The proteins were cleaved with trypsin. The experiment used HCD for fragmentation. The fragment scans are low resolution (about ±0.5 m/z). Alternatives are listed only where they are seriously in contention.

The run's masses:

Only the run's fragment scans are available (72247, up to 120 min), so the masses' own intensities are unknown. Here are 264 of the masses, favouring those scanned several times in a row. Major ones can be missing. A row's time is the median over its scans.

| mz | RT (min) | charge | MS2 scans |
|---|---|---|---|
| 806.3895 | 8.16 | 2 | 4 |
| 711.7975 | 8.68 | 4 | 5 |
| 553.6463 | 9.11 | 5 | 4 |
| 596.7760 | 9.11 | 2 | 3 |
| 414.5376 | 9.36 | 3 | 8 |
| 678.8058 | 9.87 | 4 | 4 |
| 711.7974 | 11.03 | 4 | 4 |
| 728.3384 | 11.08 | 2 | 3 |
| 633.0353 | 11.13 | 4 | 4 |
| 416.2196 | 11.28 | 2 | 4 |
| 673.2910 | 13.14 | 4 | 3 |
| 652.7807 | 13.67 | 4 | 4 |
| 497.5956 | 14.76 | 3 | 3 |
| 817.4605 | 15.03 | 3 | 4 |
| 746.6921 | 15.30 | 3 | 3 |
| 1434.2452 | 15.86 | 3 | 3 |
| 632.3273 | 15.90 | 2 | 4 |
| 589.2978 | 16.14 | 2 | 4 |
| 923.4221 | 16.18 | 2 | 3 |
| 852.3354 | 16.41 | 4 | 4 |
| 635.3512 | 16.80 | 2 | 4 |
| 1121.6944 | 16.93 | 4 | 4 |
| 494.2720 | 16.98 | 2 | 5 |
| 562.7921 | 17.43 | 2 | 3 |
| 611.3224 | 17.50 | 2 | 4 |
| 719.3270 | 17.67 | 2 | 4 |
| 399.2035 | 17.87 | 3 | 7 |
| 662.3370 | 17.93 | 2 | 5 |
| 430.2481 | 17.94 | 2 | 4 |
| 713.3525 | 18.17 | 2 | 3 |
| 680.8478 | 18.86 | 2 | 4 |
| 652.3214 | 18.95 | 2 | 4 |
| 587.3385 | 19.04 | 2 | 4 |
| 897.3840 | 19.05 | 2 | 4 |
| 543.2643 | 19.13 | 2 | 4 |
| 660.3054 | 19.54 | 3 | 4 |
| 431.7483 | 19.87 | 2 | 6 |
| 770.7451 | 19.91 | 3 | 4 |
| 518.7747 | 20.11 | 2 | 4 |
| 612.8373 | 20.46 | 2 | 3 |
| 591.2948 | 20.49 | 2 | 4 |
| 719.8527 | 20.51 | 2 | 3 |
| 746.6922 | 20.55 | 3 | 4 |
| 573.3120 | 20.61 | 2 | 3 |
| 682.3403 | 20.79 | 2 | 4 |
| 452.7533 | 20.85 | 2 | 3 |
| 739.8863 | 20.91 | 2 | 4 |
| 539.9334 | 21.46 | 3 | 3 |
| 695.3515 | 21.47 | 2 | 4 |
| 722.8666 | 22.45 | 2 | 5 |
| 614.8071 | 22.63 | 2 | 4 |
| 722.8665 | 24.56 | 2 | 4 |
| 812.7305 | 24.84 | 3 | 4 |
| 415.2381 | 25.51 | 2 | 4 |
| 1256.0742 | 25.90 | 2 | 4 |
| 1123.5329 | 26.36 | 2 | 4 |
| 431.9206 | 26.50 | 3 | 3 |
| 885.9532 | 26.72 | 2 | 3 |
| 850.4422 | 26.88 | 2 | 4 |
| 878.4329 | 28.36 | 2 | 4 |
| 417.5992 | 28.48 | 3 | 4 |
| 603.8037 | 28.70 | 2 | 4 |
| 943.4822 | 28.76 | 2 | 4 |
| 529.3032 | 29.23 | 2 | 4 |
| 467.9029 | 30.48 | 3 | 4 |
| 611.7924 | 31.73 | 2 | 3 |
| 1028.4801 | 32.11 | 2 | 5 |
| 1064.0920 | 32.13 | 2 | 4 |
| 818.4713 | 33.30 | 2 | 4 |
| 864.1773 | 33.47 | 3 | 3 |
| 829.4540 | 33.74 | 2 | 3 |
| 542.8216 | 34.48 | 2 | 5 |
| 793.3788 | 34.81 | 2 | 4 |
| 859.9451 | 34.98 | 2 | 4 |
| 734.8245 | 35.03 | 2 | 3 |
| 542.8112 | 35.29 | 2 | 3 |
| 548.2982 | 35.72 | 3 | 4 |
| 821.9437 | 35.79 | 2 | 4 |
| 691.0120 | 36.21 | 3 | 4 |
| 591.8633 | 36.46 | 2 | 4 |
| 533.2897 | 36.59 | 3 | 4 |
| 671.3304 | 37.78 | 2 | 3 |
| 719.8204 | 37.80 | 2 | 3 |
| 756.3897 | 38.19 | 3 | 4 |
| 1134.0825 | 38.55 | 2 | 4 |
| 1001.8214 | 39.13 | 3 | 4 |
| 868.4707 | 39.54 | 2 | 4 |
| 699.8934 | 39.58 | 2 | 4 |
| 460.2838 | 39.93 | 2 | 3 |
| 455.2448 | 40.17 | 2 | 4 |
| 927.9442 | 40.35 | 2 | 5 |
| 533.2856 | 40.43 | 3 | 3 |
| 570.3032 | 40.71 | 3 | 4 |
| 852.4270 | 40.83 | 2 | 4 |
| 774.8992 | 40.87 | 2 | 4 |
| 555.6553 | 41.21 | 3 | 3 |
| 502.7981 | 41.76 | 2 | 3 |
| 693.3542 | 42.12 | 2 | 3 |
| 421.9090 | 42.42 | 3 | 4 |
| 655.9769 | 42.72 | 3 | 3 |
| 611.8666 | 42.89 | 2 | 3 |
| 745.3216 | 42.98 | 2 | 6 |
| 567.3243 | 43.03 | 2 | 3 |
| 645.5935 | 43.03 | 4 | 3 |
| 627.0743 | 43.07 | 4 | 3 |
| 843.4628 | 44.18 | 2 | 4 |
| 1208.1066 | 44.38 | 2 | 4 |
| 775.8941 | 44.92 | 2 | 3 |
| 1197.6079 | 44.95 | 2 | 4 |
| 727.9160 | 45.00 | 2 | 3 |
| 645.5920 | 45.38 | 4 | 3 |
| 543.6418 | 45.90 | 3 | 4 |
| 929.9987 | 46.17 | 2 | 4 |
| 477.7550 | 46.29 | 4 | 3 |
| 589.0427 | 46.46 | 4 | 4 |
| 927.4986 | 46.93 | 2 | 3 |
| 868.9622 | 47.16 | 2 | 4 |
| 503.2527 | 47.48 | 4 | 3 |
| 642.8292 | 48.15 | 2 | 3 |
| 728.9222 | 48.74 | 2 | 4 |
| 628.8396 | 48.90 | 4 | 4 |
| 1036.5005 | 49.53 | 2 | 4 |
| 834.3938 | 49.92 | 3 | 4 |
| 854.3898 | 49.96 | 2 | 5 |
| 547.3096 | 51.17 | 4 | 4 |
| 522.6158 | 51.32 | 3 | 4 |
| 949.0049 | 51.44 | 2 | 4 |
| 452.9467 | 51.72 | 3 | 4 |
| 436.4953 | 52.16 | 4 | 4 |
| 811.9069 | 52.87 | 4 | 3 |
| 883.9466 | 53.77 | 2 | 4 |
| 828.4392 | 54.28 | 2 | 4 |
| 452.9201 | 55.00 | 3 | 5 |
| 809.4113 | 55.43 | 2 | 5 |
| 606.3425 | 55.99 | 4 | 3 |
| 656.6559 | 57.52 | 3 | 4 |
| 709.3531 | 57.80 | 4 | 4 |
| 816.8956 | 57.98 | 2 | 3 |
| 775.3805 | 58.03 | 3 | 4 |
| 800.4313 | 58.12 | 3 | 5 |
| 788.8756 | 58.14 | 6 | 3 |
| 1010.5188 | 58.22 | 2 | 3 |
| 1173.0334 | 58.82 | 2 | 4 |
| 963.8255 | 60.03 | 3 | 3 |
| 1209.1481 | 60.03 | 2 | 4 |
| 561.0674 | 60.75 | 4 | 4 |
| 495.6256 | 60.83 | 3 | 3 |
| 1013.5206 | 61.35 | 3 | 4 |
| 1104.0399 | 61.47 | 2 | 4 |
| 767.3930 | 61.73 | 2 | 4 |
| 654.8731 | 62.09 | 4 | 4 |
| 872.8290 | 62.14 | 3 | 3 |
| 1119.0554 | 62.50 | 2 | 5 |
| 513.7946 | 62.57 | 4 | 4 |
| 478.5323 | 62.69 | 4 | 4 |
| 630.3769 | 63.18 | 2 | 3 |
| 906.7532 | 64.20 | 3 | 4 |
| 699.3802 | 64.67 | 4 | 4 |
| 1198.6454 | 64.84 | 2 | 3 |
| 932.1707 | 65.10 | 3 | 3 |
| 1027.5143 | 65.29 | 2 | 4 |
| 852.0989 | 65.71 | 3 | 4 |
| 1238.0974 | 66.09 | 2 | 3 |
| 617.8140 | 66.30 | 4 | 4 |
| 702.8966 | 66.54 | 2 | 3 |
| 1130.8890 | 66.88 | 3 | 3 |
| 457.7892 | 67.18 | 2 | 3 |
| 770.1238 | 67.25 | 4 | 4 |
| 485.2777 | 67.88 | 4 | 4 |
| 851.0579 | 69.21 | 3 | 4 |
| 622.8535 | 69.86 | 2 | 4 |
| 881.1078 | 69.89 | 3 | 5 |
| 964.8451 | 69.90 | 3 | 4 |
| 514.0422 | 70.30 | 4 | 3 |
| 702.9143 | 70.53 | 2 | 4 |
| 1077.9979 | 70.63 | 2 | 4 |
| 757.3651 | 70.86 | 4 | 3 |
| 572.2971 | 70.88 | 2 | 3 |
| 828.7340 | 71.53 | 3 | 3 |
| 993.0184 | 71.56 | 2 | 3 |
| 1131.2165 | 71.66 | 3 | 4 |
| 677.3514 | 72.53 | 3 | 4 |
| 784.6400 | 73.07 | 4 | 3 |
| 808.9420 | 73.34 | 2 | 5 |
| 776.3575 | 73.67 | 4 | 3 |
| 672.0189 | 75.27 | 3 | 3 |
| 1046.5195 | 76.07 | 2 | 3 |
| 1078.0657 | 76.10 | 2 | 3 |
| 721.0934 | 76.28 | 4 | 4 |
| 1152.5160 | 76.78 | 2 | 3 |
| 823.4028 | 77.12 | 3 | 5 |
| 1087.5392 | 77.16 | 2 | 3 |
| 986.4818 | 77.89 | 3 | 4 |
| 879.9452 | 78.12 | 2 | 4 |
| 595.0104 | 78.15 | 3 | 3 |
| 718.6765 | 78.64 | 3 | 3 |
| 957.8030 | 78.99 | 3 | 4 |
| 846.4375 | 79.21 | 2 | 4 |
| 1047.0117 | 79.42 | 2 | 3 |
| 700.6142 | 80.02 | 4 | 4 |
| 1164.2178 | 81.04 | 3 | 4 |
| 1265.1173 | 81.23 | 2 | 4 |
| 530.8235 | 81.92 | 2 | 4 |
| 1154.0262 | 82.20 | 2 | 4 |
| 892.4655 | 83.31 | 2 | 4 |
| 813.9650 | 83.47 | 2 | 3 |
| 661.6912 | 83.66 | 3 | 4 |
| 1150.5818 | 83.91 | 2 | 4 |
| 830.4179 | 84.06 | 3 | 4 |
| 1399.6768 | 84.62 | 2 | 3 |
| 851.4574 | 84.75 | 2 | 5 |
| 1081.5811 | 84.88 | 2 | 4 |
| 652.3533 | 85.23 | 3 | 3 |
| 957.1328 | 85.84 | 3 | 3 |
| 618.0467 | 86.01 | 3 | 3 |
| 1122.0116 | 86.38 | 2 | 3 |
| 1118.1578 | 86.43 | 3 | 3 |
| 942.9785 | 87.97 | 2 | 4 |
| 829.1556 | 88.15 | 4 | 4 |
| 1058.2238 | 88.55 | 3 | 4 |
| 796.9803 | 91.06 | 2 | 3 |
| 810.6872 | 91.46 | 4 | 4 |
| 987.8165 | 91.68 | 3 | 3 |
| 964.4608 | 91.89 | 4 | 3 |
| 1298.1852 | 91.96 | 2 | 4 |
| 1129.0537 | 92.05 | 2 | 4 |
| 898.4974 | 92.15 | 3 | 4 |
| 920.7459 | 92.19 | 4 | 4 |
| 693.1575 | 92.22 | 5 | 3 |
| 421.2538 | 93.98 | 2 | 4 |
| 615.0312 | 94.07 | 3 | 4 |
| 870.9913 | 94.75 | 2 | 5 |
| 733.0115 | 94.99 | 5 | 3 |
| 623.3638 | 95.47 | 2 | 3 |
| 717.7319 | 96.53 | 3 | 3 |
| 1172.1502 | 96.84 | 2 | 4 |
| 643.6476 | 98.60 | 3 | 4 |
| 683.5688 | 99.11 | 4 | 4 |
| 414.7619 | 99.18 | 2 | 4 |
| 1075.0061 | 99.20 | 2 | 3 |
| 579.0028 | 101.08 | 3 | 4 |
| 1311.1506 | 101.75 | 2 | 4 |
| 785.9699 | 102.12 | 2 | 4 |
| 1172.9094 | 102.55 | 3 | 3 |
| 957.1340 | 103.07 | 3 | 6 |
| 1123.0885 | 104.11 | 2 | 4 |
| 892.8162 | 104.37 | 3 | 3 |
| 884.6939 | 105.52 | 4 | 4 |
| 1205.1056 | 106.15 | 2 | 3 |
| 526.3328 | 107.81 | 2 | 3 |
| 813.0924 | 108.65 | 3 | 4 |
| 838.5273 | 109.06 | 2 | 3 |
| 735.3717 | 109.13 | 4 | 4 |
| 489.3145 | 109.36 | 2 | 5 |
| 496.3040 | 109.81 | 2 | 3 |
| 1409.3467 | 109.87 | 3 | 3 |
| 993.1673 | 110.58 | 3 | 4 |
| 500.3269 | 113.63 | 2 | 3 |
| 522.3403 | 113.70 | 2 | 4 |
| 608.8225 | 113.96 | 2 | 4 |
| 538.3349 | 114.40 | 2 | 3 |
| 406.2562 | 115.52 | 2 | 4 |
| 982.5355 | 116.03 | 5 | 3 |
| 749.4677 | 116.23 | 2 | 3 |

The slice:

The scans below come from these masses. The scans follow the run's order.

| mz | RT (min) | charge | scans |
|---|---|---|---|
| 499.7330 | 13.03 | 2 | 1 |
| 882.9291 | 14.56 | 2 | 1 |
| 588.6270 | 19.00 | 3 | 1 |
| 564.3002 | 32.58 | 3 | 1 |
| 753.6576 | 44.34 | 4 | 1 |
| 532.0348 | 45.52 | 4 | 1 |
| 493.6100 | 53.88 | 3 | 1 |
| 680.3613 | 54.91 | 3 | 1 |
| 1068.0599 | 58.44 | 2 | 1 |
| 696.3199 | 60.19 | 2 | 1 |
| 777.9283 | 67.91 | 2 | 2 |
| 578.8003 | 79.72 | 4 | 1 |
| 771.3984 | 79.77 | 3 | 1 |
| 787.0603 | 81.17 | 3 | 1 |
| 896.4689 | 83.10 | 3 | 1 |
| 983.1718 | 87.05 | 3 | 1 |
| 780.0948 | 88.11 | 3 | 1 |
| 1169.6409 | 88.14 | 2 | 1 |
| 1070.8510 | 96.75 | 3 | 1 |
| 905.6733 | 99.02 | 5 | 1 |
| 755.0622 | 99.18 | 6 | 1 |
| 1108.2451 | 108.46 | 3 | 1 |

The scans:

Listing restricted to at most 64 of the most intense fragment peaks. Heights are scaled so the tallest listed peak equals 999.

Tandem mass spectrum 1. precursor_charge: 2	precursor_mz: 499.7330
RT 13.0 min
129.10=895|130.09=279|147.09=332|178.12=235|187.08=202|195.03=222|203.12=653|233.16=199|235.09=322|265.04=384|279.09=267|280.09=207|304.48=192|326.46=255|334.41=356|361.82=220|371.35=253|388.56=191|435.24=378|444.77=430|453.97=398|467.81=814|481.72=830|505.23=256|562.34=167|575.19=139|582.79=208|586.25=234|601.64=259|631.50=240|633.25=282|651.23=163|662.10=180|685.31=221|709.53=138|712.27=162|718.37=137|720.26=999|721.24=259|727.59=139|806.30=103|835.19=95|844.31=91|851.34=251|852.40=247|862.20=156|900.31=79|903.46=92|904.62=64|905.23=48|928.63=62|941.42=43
Labelled peaks:
147.09 → y1
505.23 → y4
633.25 → y5
720.26 → y6
851.34 → y7
279.09 → b2
129.10 → y1-18
835.19 → b7-17
721.24 → y6 13C
Best candidate: M(+15.99)MSQAMRK 65%; or MM(+15.99)SQAMRK 30%

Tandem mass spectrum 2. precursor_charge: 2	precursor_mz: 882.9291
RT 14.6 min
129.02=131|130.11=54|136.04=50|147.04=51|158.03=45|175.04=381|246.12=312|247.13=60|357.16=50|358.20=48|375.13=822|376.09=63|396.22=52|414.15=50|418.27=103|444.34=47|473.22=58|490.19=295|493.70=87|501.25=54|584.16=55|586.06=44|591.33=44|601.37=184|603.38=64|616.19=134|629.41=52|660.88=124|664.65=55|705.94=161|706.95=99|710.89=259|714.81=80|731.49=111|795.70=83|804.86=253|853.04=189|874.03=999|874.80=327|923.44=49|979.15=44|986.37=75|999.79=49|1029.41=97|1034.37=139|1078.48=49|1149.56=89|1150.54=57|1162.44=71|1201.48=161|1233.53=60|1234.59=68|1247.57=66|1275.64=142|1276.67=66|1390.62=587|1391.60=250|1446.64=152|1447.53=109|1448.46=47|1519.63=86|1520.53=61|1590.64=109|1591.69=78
Labelled peaks:
175.04 → y1
246.12 → y2
375.13 → y3
490.19 → y4
603.38 → y5
731.49 → y6
1078.48 → y9
1149.56 → y10
710.89 → y12(2+)
501.25 → b5
616.19 → b6
1034.37 → b10
1162.44 → b11
1275.64 → b12
1390.62 → b13
1519.63 → b14
1590.64 → b15
158.03 → y1-17
357.16 → y3-18
874.03 → precursor-18(2+)
376.09 → y3 13C
1150.54 → y10 13C
1276.67 → b12 13C
1391.60 → b13 13C
1520.53 → b14 13C
1591.69 → b15 13C
Best candidate: SAADRDAAFEKIN(+0.98)EAR 99%

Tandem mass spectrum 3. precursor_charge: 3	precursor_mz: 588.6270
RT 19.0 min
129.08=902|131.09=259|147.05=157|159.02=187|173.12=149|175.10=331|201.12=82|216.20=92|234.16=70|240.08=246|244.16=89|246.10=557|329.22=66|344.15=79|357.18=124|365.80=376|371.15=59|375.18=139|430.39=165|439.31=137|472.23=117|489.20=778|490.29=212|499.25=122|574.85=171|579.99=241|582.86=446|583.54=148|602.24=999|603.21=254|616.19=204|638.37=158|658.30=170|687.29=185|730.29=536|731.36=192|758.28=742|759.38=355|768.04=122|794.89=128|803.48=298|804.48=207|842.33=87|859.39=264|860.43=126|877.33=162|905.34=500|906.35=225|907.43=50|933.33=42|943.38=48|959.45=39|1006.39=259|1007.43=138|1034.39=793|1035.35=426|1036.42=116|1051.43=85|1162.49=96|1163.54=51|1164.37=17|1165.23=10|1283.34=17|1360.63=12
Compared with scan 2, this peptide measures about 0.98 Da lighter. Shared peaks include that scan's b6, b10, b11, y1, y2 and y3.
Labelled peaks:
175.10 → y1
246.10 → y2
375.18 → y3
489.20 → y4
602.24 → y5
730.29 → y6
365.80 → y6(2+)
859.39 → y7
430.39 → y7(2+)
1006.39 → y8
574.85 → y10(2+)
768.04 → y13(2+)
803.48 → y14(2+)
159.02 → b2
173.12 → b4(2+)
616.19 → b6
687.29 → b7
344.15 → b7(2+)
758.28 → b8
905.34 → b9
1034.39 → b10
1162.49 → b11
638.37 → b12(2+)
472.23 → y4-17
842.33 → y7-17
131.09 → a2
582.86 → precursor-18(3+)
490.29 → y4 13C
603.21 → y5 13C
731.36 → y6 13C
759.38 → b8 13C
860.43 → y7 13C
906.35 → b9 13C
1007.43 → y8 13C
1035.35 → b10 13C
1163.54 → b11 13C
Best candidate: SAADRDAAFEKINEAR 99%

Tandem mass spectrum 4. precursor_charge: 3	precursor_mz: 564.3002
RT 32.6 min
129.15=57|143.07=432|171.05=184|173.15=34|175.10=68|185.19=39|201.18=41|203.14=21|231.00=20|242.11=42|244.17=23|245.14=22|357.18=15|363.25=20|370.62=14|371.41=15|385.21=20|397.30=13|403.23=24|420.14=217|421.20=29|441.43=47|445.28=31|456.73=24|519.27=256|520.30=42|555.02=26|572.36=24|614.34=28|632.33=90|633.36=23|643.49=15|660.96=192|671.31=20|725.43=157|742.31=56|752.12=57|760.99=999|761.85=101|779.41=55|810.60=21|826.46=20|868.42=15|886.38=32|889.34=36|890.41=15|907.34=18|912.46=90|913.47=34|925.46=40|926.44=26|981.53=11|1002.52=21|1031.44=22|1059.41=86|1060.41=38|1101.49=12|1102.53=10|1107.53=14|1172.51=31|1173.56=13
Labelled peaks:
175.10 → y1
363.25 → y3
420.14 → y4
519.27 → y5
632.33 → y6
779.41 → y7
1107.53 → y10
660.96 → y12(2+)
725.43 → y13(2+)
760.99 → y14(2+)
810.60 → y15(2+)
171.05 → b2
242.11 → b3
912.46 → b9
456.73 → b9(2+)
1059.41 → b10
1172.51 → b11
244.17 → y2-18
403.23 → y4-17
614.34 → y6-18
445.28 → y8-18(2+)
143.07 → a2
421.20 → y4 13C
520.30 → y5 13C
633.36 → y6 13C
913.47 → b9 13C
1060.41 → b10 13C
1173.56 → b11 13C
Best candidate: AVAEGRAEQFLVGTSR 99%

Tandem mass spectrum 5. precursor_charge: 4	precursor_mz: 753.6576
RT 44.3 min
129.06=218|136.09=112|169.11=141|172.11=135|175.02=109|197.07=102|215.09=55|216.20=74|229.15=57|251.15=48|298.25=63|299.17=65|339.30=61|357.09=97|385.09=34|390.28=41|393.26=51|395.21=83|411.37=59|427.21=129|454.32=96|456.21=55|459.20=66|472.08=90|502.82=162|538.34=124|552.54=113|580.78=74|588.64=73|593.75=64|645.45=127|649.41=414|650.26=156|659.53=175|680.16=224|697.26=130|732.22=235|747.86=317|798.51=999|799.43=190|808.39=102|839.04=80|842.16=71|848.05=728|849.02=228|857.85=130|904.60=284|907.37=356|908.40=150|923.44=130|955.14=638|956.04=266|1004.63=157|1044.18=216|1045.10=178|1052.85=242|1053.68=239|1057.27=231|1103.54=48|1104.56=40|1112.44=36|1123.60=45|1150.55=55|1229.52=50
Labelled peaks:
175.02 → y1
798.51 → y7
472.08 → y9(2+)
649.41 → y12(2+)
848.05 → y16(2+)
904.60 → y17(2+)
955.14 → y18(2+)
390.28 → b6(2+)
907.37 → b7
454.32 → b7(2+)
502.82 → b8(2+)
1103.54 → b9
552.54 → b9(2+)
659.53 → b11(2+)
857.85 → b15(2+)
427.21 → y3-17
839.04 → y16-18(2+)
1044.18 → y20-18(2+)
1004.63 → y19(2+) or b8
799.43 → y7 13C
908.40 → b7 13C
1104.56 → b9 13C
Best candidate: FMREQSKPVTIVGLQPEEGSSIPGIRR 90%

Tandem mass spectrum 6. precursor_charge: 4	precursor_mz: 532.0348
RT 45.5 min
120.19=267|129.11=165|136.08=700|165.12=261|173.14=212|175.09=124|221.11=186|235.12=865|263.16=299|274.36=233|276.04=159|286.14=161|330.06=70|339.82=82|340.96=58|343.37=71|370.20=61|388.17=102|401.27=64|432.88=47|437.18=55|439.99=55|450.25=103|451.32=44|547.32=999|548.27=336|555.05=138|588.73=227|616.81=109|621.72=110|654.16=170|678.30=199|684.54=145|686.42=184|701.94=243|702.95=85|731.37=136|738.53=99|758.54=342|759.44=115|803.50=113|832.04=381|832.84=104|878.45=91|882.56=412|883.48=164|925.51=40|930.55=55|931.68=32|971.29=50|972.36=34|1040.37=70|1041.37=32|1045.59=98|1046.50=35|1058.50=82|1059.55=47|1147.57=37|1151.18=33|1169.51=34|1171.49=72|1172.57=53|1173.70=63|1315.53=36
Labelled peaks:
388.17 → y4
686.42 → y7
401.27 → y8(2+)
930.55 → y9
1045.59 → y10
1173.70 → y11
701.94 → y13(2+)
758.54 → y14(2+)
832.04 → y15(2+)
555.05 → y15(3+)
882.56 → y16(2+)
588.73 → y16(3+)
621.72 → y17(3+)
263.16 → b2
129.11 → y1-18
370.20 → y4-18
235.12 → a2
120.19 → imm. F
136.08 → imm. Y
931.68 → y9 13C
1046.50 → y10 13C
Best candidate: VYVTFLNDKDEDAVKAGIK 99%

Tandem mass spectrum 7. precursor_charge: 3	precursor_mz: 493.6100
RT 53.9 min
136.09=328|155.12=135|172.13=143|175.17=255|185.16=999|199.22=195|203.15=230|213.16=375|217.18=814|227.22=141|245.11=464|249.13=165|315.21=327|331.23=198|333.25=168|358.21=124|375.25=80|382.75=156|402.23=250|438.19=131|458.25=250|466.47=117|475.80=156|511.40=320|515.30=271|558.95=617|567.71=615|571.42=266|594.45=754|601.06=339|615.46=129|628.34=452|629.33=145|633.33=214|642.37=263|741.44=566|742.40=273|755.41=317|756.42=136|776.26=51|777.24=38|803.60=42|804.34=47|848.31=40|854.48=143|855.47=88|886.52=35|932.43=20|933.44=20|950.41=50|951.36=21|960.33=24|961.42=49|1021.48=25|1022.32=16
Labelled peaks:
803.60 → y7
402.23 → y7(2+)
950.41 → y8
475.80 → y8(2+)
1021.48 → y9
511.40 → y9(2+)
633.33 → y11(2+)
172.13 → b3(2+)
458.25 → b4
804.34 → b7
932.43 → b8
315.21 → a3
951.36 → y8 13C
1022.32 → y9 13C
Best candidate: DVKDAFQKLVSTK 95%

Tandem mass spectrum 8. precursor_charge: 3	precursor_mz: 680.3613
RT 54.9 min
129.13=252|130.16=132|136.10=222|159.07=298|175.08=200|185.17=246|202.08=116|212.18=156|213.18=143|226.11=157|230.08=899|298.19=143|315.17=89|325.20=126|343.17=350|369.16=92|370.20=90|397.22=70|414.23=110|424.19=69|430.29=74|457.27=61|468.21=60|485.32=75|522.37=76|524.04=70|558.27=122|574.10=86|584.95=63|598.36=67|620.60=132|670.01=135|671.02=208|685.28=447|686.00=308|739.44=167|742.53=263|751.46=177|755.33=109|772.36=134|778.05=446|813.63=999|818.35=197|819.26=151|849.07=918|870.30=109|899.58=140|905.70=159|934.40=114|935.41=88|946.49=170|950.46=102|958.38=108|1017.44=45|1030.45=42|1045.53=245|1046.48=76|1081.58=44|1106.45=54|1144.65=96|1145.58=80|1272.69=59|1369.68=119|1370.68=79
Labelled peaks:
175.08 → y1
430.29 → y4
558.27 → y5
818.35 → y7
946.49 → y8
1045.53 → y9
1144.65 → y10
1272.69 → y11
1369.68 → y12
685.28 → y12(2+)
742.53 → y13(2+)
778.05 → y14(2+)
813.63 → y15(2+)
849.07 → y16(2+)
905.70 → y17(2+)
230.08 → b2
343.17 → b3
414.23 → b4
485.32 → b5
325.20 → b3-18
397.22 → b4-17
468.21 → b5-17
202.08 → a2
315.17 → a3
1046.48 → y9 13C
1145.58 → y10 13C
1370.68 → y12 13C
Best candidate: DNLAAANPQVVKEMQGVVR 99%

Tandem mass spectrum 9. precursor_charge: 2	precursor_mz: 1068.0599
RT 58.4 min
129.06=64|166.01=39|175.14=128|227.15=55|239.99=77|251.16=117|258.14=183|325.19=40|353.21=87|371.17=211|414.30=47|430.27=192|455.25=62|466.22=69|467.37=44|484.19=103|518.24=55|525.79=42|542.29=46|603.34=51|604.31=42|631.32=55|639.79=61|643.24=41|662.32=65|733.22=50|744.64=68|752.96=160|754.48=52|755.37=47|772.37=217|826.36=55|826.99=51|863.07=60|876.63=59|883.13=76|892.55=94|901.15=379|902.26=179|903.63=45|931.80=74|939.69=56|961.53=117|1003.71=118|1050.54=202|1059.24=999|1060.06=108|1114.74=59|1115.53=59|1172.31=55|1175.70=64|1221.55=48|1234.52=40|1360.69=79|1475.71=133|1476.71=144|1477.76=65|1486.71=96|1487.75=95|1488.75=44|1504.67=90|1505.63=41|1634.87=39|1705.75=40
Labelled peaks:
175.14 → y1
430.27 → y3
772.37 → y6
1050.54 → y8
525.79 → y8(2+)
639.79 → y10(2+)
1504.67 → y12
752.96 → y12(2+)
826.36 → y13(2+)
883.13 → y14(2+)
939.69 → y15(2+)
1003.71 → y16(2+)
258.14 → b2
371.17 → b3
484.19 → b4
631.32 → b5
1705.75 → b14
754.48 → y6-18
1486.71 → y12-18
1634.87 → y13-17
239.99 → b2-18
353.21 → b3-18
466.22 → b4-18
603.34 → a5
1059.24 → precursor-18(2+)
1487.75 → y12-18 13C
1505.63 → y12 13C
Best candidate: EQIIFPEIDYDKVDRVR 99%

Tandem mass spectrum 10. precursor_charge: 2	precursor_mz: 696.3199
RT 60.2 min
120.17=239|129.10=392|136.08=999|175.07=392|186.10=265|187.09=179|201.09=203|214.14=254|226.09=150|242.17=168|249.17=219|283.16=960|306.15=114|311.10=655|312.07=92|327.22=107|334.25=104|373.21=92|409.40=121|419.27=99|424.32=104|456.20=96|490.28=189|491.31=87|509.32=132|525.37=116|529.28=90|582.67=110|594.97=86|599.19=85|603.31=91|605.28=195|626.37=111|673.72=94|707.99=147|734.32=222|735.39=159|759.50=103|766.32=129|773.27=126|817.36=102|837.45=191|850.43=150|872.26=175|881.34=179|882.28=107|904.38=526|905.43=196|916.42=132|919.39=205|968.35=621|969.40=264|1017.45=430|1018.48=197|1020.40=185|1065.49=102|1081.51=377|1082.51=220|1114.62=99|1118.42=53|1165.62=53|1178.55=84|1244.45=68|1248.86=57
Labelled peaks:
175.07 → y1
306.15 → y2
419.27 → y3
490.28 → y4
605.28 → y5
734.32 → y6
881.34 → y7
968.35 → y8
1081.51 → y9
1244.45 → y10
311.10 → b2
424.32 → b3
283.16 → a2
136.08 → imm. Y
882.28 → y7 13C
969.40 → y8 13C
1082.51 → y9 13C
Best candidate: FYLSM(+15.99)EDALMR 99%

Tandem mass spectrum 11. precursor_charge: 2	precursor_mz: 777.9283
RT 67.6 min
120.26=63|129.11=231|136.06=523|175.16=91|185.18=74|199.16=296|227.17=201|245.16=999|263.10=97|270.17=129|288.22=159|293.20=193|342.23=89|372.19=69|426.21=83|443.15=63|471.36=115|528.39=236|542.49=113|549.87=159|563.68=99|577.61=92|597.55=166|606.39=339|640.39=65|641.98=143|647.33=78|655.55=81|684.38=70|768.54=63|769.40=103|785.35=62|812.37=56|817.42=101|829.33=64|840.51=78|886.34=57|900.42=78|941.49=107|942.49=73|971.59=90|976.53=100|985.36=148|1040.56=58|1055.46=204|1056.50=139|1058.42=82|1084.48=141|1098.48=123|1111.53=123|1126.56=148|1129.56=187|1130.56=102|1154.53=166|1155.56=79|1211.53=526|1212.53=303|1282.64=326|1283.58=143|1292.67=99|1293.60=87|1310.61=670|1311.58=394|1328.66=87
Labelled peaks:
245.16 → y2
1084.48 → y11
1328.66 → y13
227.17 → b2
342.23 → b3
684.38 → b6
812.37 → b8
941.49 → b9
1055.46 → b10
1154.53 → b11
1211.53 → b12
606.39 → b12(2+)
1310.61 → b13
1292.67 → b13-18
199.16 → a2
443.15 → a4
1126.56 → a11
1282.64 → a13
471.36 → b9(2+) or b4
528.39 → b10(2+) or b5
942.49 → b9 13C
1056.50 → b10 13C
1155.56 → b11 13C
1212.53 → b12 13C
1311.58 → b13 13C
Best candidate: LLDEGRAGENVGVLL 99%

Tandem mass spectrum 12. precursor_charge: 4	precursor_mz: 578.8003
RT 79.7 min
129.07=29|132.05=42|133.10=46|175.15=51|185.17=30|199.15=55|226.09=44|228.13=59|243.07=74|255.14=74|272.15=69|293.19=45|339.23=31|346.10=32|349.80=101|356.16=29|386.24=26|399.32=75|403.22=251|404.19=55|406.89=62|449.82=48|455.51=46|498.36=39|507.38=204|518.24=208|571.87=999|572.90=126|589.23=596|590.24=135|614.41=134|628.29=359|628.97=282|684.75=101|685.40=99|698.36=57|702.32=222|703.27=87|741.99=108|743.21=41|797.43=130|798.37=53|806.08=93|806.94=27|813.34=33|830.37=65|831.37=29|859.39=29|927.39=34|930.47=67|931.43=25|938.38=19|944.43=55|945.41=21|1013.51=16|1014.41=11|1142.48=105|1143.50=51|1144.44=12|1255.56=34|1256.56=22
Labelled peaks:
175.15 → y1
272.15 → y2
403.22 → y3
518.24 → y4
589.23 → y5
702.32 → y6
830.37 → y7
944.43 → y8
293.19 → b5(2+)
698.36 → b6
349.80 → b6(2+)
797.43 → b7
399.32 → b7(2+)
449.82 → b8(2+)
1013.51 → b9
507.38 → b9(2+)
1142.48 → b10
571.87 → b10(2+)
1255.56 → b11
628.29 → b11(2+)
684.75 → b12(2+)
741.99 → b13(2+)
806.08 → b14(2+)
255.14 → y2-17
386.24 → y3-17
813.34 → y7-17
927.39 → y8-17
226.09 → b2-18
404.19 → y3 13C
590.24 → y5 13C
703.27 → y6 13C
798.37 → b7 13C
831.37 → y7 13C
945.41 → y8 13C
1014.41 → b9 13C
1143.50 → b10 13C
1256.56 → b11 13C
Best candidate: SRGFHLVTDEILNQLADMPR 99%

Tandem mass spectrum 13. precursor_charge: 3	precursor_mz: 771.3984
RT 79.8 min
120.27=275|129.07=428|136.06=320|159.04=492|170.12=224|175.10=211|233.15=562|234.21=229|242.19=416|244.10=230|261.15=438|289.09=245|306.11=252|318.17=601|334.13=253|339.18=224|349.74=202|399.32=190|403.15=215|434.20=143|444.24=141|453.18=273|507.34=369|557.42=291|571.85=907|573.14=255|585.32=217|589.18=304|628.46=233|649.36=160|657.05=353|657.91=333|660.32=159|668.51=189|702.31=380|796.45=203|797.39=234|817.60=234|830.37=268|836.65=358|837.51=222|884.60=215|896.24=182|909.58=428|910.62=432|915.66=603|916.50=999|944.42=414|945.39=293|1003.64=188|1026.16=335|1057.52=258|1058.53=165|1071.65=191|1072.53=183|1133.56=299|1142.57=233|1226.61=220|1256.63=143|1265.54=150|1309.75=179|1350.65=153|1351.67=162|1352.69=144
Same neutral mass as scan 12, in a different charge state and at about the same time. The peaks in common include scan 12's b10(2+), b11(2+), y1, y3, y5, y6, y7 and y8.
Labelled peaks:
175.10 → y1
403.15 → y3
589.18 → y5
702.31 → y6
830.37 → y7
944.42 → y8
1057.52 → y9
244.10 → b2
585.32 → b5
349.74 → b6(2+)
797.39 → b7
399.32 → b7(2+)
507.34 → b9(2+)
1142.57 → b10
571.85 → b10(2+)
628.46 → b11(2+)
1350.65 → b12-18
120.27 → imm. F
945.39 → y8 13C
1058.53 → y9 13C
Best candidate: SRGFHLVTDEILNQLADMPR 99%

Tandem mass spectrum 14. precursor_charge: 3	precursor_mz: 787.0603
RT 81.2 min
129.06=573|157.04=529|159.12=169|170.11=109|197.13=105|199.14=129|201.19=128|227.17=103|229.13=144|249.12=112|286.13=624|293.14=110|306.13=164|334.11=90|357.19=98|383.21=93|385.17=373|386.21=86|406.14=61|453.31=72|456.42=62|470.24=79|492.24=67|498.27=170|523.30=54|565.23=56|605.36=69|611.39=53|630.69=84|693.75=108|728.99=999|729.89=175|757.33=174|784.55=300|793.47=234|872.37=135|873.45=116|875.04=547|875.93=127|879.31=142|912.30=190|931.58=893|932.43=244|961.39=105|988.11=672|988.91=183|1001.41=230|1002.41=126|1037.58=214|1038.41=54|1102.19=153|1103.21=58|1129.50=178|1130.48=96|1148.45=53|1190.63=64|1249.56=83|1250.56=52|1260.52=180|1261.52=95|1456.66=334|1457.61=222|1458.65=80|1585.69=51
Labelled peaks:
523.30 → y4
757.33 → y6
872.37 → y7
1001.41 → y8
1129.50 → y9
565.23 → y9(2+)
1260.52 → y10
630.69 → y10(2+)
1456.66 → y12
728.99 → y12(2+)
1585.69 → y13
875.04 → y14(2+)
931.58 → y15(2+)
988.11 → y16(2+)
1037.58 → y17(2+)
1102.19 → y18(2+)
157.04 → b2
286.13 → b3
385.17 → b4
498.27 → b5
611.39 → b6
306.13 → b6(2+)
784.55 → y13-18(2+)
129.06 → a2
357.19 → a4
470.24 → a5
386.21 → b4 13C
1002.41 → y8 13C
1130.48 → y9 13C
1261.52 → y10 13C
1457.61 → y12 13C
Best candidate: GVEVIIYEPVMKEDSFFNSR 99%

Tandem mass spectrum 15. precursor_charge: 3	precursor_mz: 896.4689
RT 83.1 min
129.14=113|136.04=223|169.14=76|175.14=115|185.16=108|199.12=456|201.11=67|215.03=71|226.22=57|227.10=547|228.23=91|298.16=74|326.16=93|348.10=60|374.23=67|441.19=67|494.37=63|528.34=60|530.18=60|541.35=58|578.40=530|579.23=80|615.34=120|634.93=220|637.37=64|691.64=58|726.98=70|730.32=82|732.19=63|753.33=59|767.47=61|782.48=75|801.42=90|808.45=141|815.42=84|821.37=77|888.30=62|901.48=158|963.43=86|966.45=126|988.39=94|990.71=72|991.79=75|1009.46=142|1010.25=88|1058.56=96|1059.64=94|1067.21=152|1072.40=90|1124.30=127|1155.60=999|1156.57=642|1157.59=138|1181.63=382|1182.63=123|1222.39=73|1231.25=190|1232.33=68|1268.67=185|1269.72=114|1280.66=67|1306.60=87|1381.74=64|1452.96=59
Labelled peaks:
175.14 → y1
374.23 → y3
615.34 → y5
730.32 → y6
801.42 → y7
494.37 → y9(2+)
1058.56 → y10
1155.60 → y11
578.40 → y11(2+)
1268.67 → y12
634.93 → y12(2+)
1381.74 → y13
691.64 → y13(2+)
1452.96 → y14
726.98 → y14(2+)
808.45 → y15(2+)
901.48 → y17(2+)
966.45 → y18(2+)
1009.46 → y19(2+)
1067.21 → y20(2+)
1124.30 → y21(2+)
1181.63 → y22(2+)
1231.25 → y23(2+)
821.37 → y23(3+)
227.10 → b2
326.16 → b3
441.19 → b4
1072.40 → b10
1306.60 → b12
815.42 → b15(2+)
199.12 → a2
298.16 → a3
136.04 → imm. Y
1156.57 → y11 13C
1269.72 → y12 13C
Best candidate: LLVDNN(+0.98)SEGEYAIIPASVADKIAQR 80%; or LLVDN(+0.98)NSEGEYAIIPASVADKIAQR 15%

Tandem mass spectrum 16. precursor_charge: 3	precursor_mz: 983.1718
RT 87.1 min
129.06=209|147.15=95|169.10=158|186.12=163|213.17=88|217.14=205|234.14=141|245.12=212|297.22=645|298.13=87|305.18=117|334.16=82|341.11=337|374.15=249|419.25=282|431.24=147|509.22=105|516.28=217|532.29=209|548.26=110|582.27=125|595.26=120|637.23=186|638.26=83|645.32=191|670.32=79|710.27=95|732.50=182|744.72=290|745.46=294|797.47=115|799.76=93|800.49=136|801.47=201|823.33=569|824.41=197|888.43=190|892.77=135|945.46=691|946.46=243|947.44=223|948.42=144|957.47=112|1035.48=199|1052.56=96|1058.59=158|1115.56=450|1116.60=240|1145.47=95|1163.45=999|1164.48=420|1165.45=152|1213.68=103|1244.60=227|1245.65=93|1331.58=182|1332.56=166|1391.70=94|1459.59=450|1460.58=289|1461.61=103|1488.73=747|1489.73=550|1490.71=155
Labelled peaks:
147.15 → y1
234.14 → y2
305.18 → y3
419.25 → y4
532.29 → y5
645.32 → y6
801.47 → y8
888.43 → y9
945.46 → y10
1058.59 → y11
1115.56 → y12
1244.60 → y13
1391.70 → y14
1488.73 → y15
744.72 → y15(2+)
892.77 → y18(2+)
957.47 → y19(2+)
595.26 → b5
710.27 → b6
823.33 → b7
1035.48 → b9
1163.45 → b10
582.27 → b10(2+)
1331.58 → b12
1459.59 → b13
129.06 → y1-18
217.14 → y2-17
1145.47 → b10-18
824.41 → b7 13C
946.46 → y10 13C
1116.60 → y12 13C
1164.48 → b10 13C
1245.65 → y13 13C
1332.56 → b12 13C
1460.58 → b13 13C
1489.73 → y15 13C
Best candidate: KFFGDDLPDQPAQPFEGLGSGVIINASK 90%

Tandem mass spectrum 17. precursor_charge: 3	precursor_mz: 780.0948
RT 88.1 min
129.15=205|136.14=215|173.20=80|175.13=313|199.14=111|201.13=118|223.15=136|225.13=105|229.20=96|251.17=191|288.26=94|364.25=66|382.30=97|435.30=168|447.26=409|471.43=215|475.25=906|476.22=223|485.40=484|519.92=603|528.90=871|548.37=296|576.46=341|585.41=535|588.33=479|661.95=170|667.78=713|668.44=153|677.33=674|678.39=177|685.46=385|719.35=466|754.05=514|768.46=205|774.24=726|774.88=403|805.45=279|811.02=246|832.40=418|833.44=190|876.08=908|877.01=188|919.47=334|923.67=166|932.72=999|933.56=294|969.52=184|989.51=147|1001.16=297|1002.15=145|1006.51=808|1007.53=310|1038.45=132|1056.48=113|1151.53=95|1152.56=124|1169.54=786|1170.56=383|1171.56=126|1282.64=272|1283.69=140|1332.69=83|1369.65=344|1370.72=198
Labelled peaks:
175.13 → y1
288.26 → y2
435.30 → y3
548.37 → y4
677.33 → y5
805.45 → y6
919.47 → y7
1006.51 → y8
1169.54 → y9
1282.64 → y10
1369.65 → y11
685.46 → y11(2+)
754.05 → y12(2+)
876.08 → y14(2+)
932.72 → y15(2+)
1001.16 → y16(2+)
667.78 → y16(3+)
225.13 → b2
475.25 → b4
588.33 → b5
719.35 → b6
832.40 → b7
969.52 → b8
485.40 → b8(2+)
1056.48 → b9
528.90 → b9(2+)
1332.69 → b11
989.51 → y8-17
923.67 → y15-18(2+)
1038.45 → b9-18
519.92 → b9-18(2+)
576.46 → b10-18(2+) or y9-18(2+)
585.41 → y9(2+) or b10(2+)
1151.53 → y9-18 or b10-18
1152.56 → y9-17 or b10-17
774.24 → precursor-18(3+)
136.14 → imm. Y
476.22 → b4 13C
678.39 → y5 13C
833.44 → b7 13C
1007.53 → y8 13C
1170.56 → y9 13C
1283.69 → y10 13C
1370.72 → y11 13C
Best candidate: (-17.03)-QLLHLMIHSLYSNKEIFLR 99%

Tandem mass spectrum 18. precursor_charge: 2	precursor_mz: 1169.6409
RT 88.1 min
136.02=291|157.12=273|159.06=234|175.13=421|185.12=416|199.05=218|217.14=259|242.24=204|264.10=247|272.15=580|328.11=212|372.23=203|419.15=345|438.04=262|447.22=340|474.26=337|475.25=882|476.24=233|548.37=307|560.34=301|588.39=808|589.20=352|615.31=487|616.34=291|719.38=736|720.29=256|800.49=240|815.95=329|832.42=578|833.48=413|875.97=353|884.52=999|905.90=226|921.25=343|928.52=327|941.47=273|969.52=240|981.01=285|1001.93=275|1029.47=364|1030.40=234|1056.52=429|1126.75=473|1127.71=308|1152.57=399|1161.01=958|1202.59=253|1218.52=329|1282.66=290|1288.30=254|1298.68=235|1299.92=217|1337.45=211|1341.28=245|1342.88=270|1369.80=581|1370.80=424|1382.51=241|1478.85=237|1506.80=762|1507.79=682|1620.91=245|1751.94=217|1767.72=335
The same neutral mass as scan 17, in a different charge state and at about the same time. Recurring here: that scan's b7, b8, b9, y1, y4, y10, y11 and y14(2+).
Labelled peaks:
175.13 → y1
548.37 → y4
1282.66 → y10
1369.80 → y11
1506.80 → y12
875.97 → y14(2+)
475.25 → b4
588.39 → b5
719.38 → b6
832.42 → b7
969.52 → b8
1056.52 → b9
157.12 → y1-18
447.22 → a4
560.34 → a5
941.47 → a8
1152.57 → b10-17 or y9-17
1161.01 → precursor-18(2+)
136.02 → imm. Y
476.24 → b4 13C
589.20 → b5 13C
720.29 → b6 13C
1370.80 → y11 13C
1507.79 → y12 13C
Best candidate: (-17.03)-QLLHLMIHSLYSNKEIFLR 90%

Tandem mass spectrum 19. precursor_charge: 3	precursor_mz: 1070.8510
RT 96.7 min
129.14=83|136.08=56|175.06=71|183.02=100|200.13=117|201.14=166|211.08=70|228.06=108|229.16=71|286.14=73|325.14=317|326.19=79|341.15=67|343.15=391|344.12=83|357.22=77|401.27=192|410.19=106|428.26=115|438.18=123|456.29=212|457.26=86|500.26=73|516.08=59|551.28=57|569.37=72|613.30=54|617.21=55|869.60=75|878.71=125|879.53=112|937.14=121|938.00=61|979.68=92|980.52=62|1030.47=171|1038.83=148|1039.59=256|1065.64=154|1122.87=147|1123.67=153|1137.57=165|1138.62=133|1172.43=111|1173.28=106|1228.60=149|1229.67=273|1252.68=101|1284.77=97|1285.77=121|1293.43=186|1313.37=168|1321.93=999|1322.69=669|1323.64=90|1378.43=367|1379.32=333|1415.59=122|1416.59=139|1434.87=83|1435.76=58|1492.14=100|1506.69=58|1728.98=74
Labelled peaks:
175.06 → y1
401.27 → y3
1137.57 → y11
1252.68 → y12
1415.59 → y13
937.14 → y17(2+)
1030.47 → y18(2+)
1065.64 → y19(2+)
1122.87 → y20(2+)
1172.43 → y21(2+)
1293.43 → y23(2+)
1321.93 → y24(2+)
1378.43 → y25(2+)
1434.87 → y26(2+)
1492.14 → y27(2+)
343.15 → b3
456.29 → b4
211.08 → b2-18
325.14 → b3-18
438.18 → b4-18
551.28 → b5-18
428.26 → a4
201.14 → a2 or y3(2+)
979.68 → y9 or b17(2+)
136.08 → imm. Y
457.26 → b4 13C
1138.62 → y11 13C
Best candidate: EVNLLGQNVNAWRGEN(+0.98)YDGTTGSFADLLR 85%; or something unlisted 15%

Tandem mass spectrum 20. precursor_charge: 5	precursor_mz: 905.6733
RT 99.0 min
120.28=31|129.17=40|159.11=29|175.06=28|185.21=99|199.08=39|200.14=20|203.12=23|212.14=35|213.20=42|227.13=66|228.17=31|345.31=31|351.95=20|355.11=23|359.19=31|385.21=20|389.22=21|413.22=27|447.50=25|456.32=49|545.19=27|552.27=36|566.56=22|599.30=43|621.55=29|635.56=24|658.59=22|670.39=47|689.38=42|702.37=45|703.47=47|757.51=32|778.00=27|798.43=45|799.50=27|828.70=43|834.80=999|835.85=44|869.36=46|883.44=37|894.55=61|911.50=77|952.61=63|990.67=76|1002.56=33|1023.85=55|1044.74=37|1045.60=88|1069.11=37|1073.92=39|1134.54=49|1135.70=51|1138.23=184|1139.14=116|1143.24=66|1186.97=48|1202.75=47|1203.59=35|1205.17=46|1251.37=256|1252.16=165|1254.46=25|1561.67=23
Labelled peaks:
175.06 → y1
389.22 → y3
552.27 → y4
689.38 → y5
1002.56 → y8
1561.67 → y13
1135.70 → y20(2+)
599.30 → b5
670.39 → b6
798.43 → b7
911.50 → b8
456.32 → b8(2+)
778.00 → b13(2+)
952.61 → b16(2+)
227.13 → b2-17
355.11 → b3-18
129.17 → a1
159.11 → imm. W
799.50 → b7 13C
Best candidate: RSELIAKIPNFWVTTFVNHPQVSALLGEEDEEALHYLTR picked at isotope +1 80%; or something unlisted 20%

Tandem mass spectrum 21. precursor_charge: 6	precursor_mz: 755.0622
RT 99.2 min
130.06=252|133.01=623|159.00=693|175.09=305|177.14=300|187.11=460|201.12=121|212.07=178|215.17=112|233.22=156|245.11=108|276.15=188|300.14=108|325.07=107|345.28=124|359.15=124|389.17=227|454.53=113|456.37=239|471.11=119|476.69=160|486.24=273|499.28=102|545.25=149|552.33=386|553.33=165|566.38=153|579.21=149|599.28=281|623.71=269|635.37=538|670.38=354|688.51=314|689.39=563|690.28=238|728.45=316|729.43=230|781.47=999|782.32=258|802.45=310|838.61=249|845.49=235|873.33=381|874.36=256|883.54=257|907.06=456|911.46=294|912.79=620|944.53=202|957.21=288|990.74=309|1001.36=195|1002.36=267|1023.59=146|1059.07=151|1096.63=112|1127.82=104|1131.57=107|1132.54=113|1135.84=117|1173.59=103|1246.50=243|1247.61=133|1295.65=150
Labelled peaks:
175.09 → y1
276.15 → y2
389.17 → y3
552.33 → y4
689.39 → y5
802.45 → y6
873.33 → y7
1131.57 → y9
566.38 → y9(2+)
1246.50 → y10
688.51 → y11(2+)
1135.84 → y20(2+)
990.74 → y26(3+)
187.11 → b3(2+)
486.24 → b4
599.28 → b5
300.14 → b5(2+)
670.38 → b6
911.46 → b8
456.37 → b8(2+)
635.37 → b11(2+)
728.45 → b12(2+)
1059.07 → b18(2+)
1127.82 → b19(2+)
912.79 → b24(3+)
345.28 → y5(2+) or a3
781.47 → y13(2+) or b7-17
159.00 → imm. W
553.33 → y4 13C
690.28 → y5 13C
874.36 → y7 13C
1247.61 → y10 13C
Best candidate: RSELIAKIPNFWVTTFVNHPQVSALLGEEDEEALHYLTR picked at isotope +2 90%; or RSELIAKIPNFWVTTFVN(+0.98)HPQVSALLGEEDEEALHYLTR picked at isotope +1 5%

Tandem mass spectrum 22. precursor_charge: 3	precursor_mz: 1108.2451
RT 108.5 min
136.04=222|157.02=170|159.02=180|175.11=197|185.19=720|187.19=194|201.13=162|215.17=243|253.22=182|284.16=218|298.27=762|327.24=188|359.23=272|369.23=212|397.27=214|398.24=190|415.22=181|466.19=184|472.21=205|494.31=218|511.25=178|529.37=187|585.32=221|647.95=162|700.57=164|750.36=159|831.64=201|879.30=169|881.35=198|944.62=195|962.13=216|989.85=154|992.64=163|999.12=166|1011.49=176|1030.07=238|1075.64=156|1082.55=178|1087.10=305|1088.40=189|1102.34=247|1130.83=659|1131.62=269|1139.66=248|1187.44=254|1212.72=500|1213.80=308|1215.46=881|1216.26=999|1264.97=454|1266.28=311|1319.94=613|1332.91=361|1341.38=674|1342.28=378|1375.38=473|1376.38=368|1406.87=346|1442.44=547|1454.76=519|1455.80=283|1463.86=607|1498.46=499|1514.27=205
Labelled peaks: -
Best candidate: unassigned

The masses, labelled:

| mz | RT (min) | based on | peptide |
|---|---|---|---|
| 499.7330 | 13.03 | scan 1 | M(+15.99)MSQAMRK (site uncertain) |
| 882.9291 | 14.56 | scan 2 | SAADRDAAFEKIN(+0.98)EAR |
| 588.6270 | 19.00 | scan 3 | SAADRDAAFEKINEAR |
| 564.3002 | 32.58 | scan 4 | AVAEGRAEQFLVGTSR |
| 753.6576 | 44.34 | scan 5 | FMREQSKPVTIVGLQPEEGSSIPGIRR |
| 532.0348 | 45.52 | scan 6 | VYVTFLNDKDEDAVKAGIK |
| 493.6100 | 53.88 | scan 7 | DVKDAFQKLVSTK |
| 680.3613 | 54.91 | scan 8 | DNLAAANPQVVKEMQGVVR |
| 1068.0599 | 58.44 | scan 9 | EQIIFPEIDYDKVDRVR |
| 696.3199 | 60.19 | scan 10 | FYLSM(+15.99)EDALMR |
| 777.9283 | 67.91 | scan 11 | LLDEGRAGENVGVLL |
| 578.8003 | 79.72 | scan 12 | SRGFHLVTDEILNQLADMPR |
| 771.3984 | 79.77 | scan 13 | SRGFHLVTDEILNQLADMPR |
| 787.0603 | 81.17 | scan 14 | GVEVIIYEPVMKEDSFFNSR |
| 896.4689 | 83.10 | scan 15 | LLVDNN(+0.98)SEGEYAIIPASVADKIAQR (site uncertain) |
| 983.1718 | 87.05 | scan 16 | KFFGDDLPDQPAQPFEGLGSGVIINASK |
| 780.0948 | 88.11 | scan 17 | (-17.03)-QLLHLMIHSLYSNKEIFLR |
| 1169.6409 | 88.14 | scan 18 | (-17.03)-QLLHLMIHSLYSNKEIFLR |
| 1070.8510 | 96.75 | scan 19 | EVNLLGQNVNAWRGEN(+0.98)YDGTTGSFADLLR |
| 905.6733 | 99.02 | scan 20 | RSELIAKIPNFWVTTFVNHPQVSALLGEEDEEALHYLTR picked at isotope +1 (uncertain) |
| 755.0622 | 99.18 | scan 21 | RSELIAKIPNFWVTTFVNHPQVSALLGEEDEEALHYLTR picked at isotope +2 |
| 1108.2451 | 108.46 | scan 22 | unknown |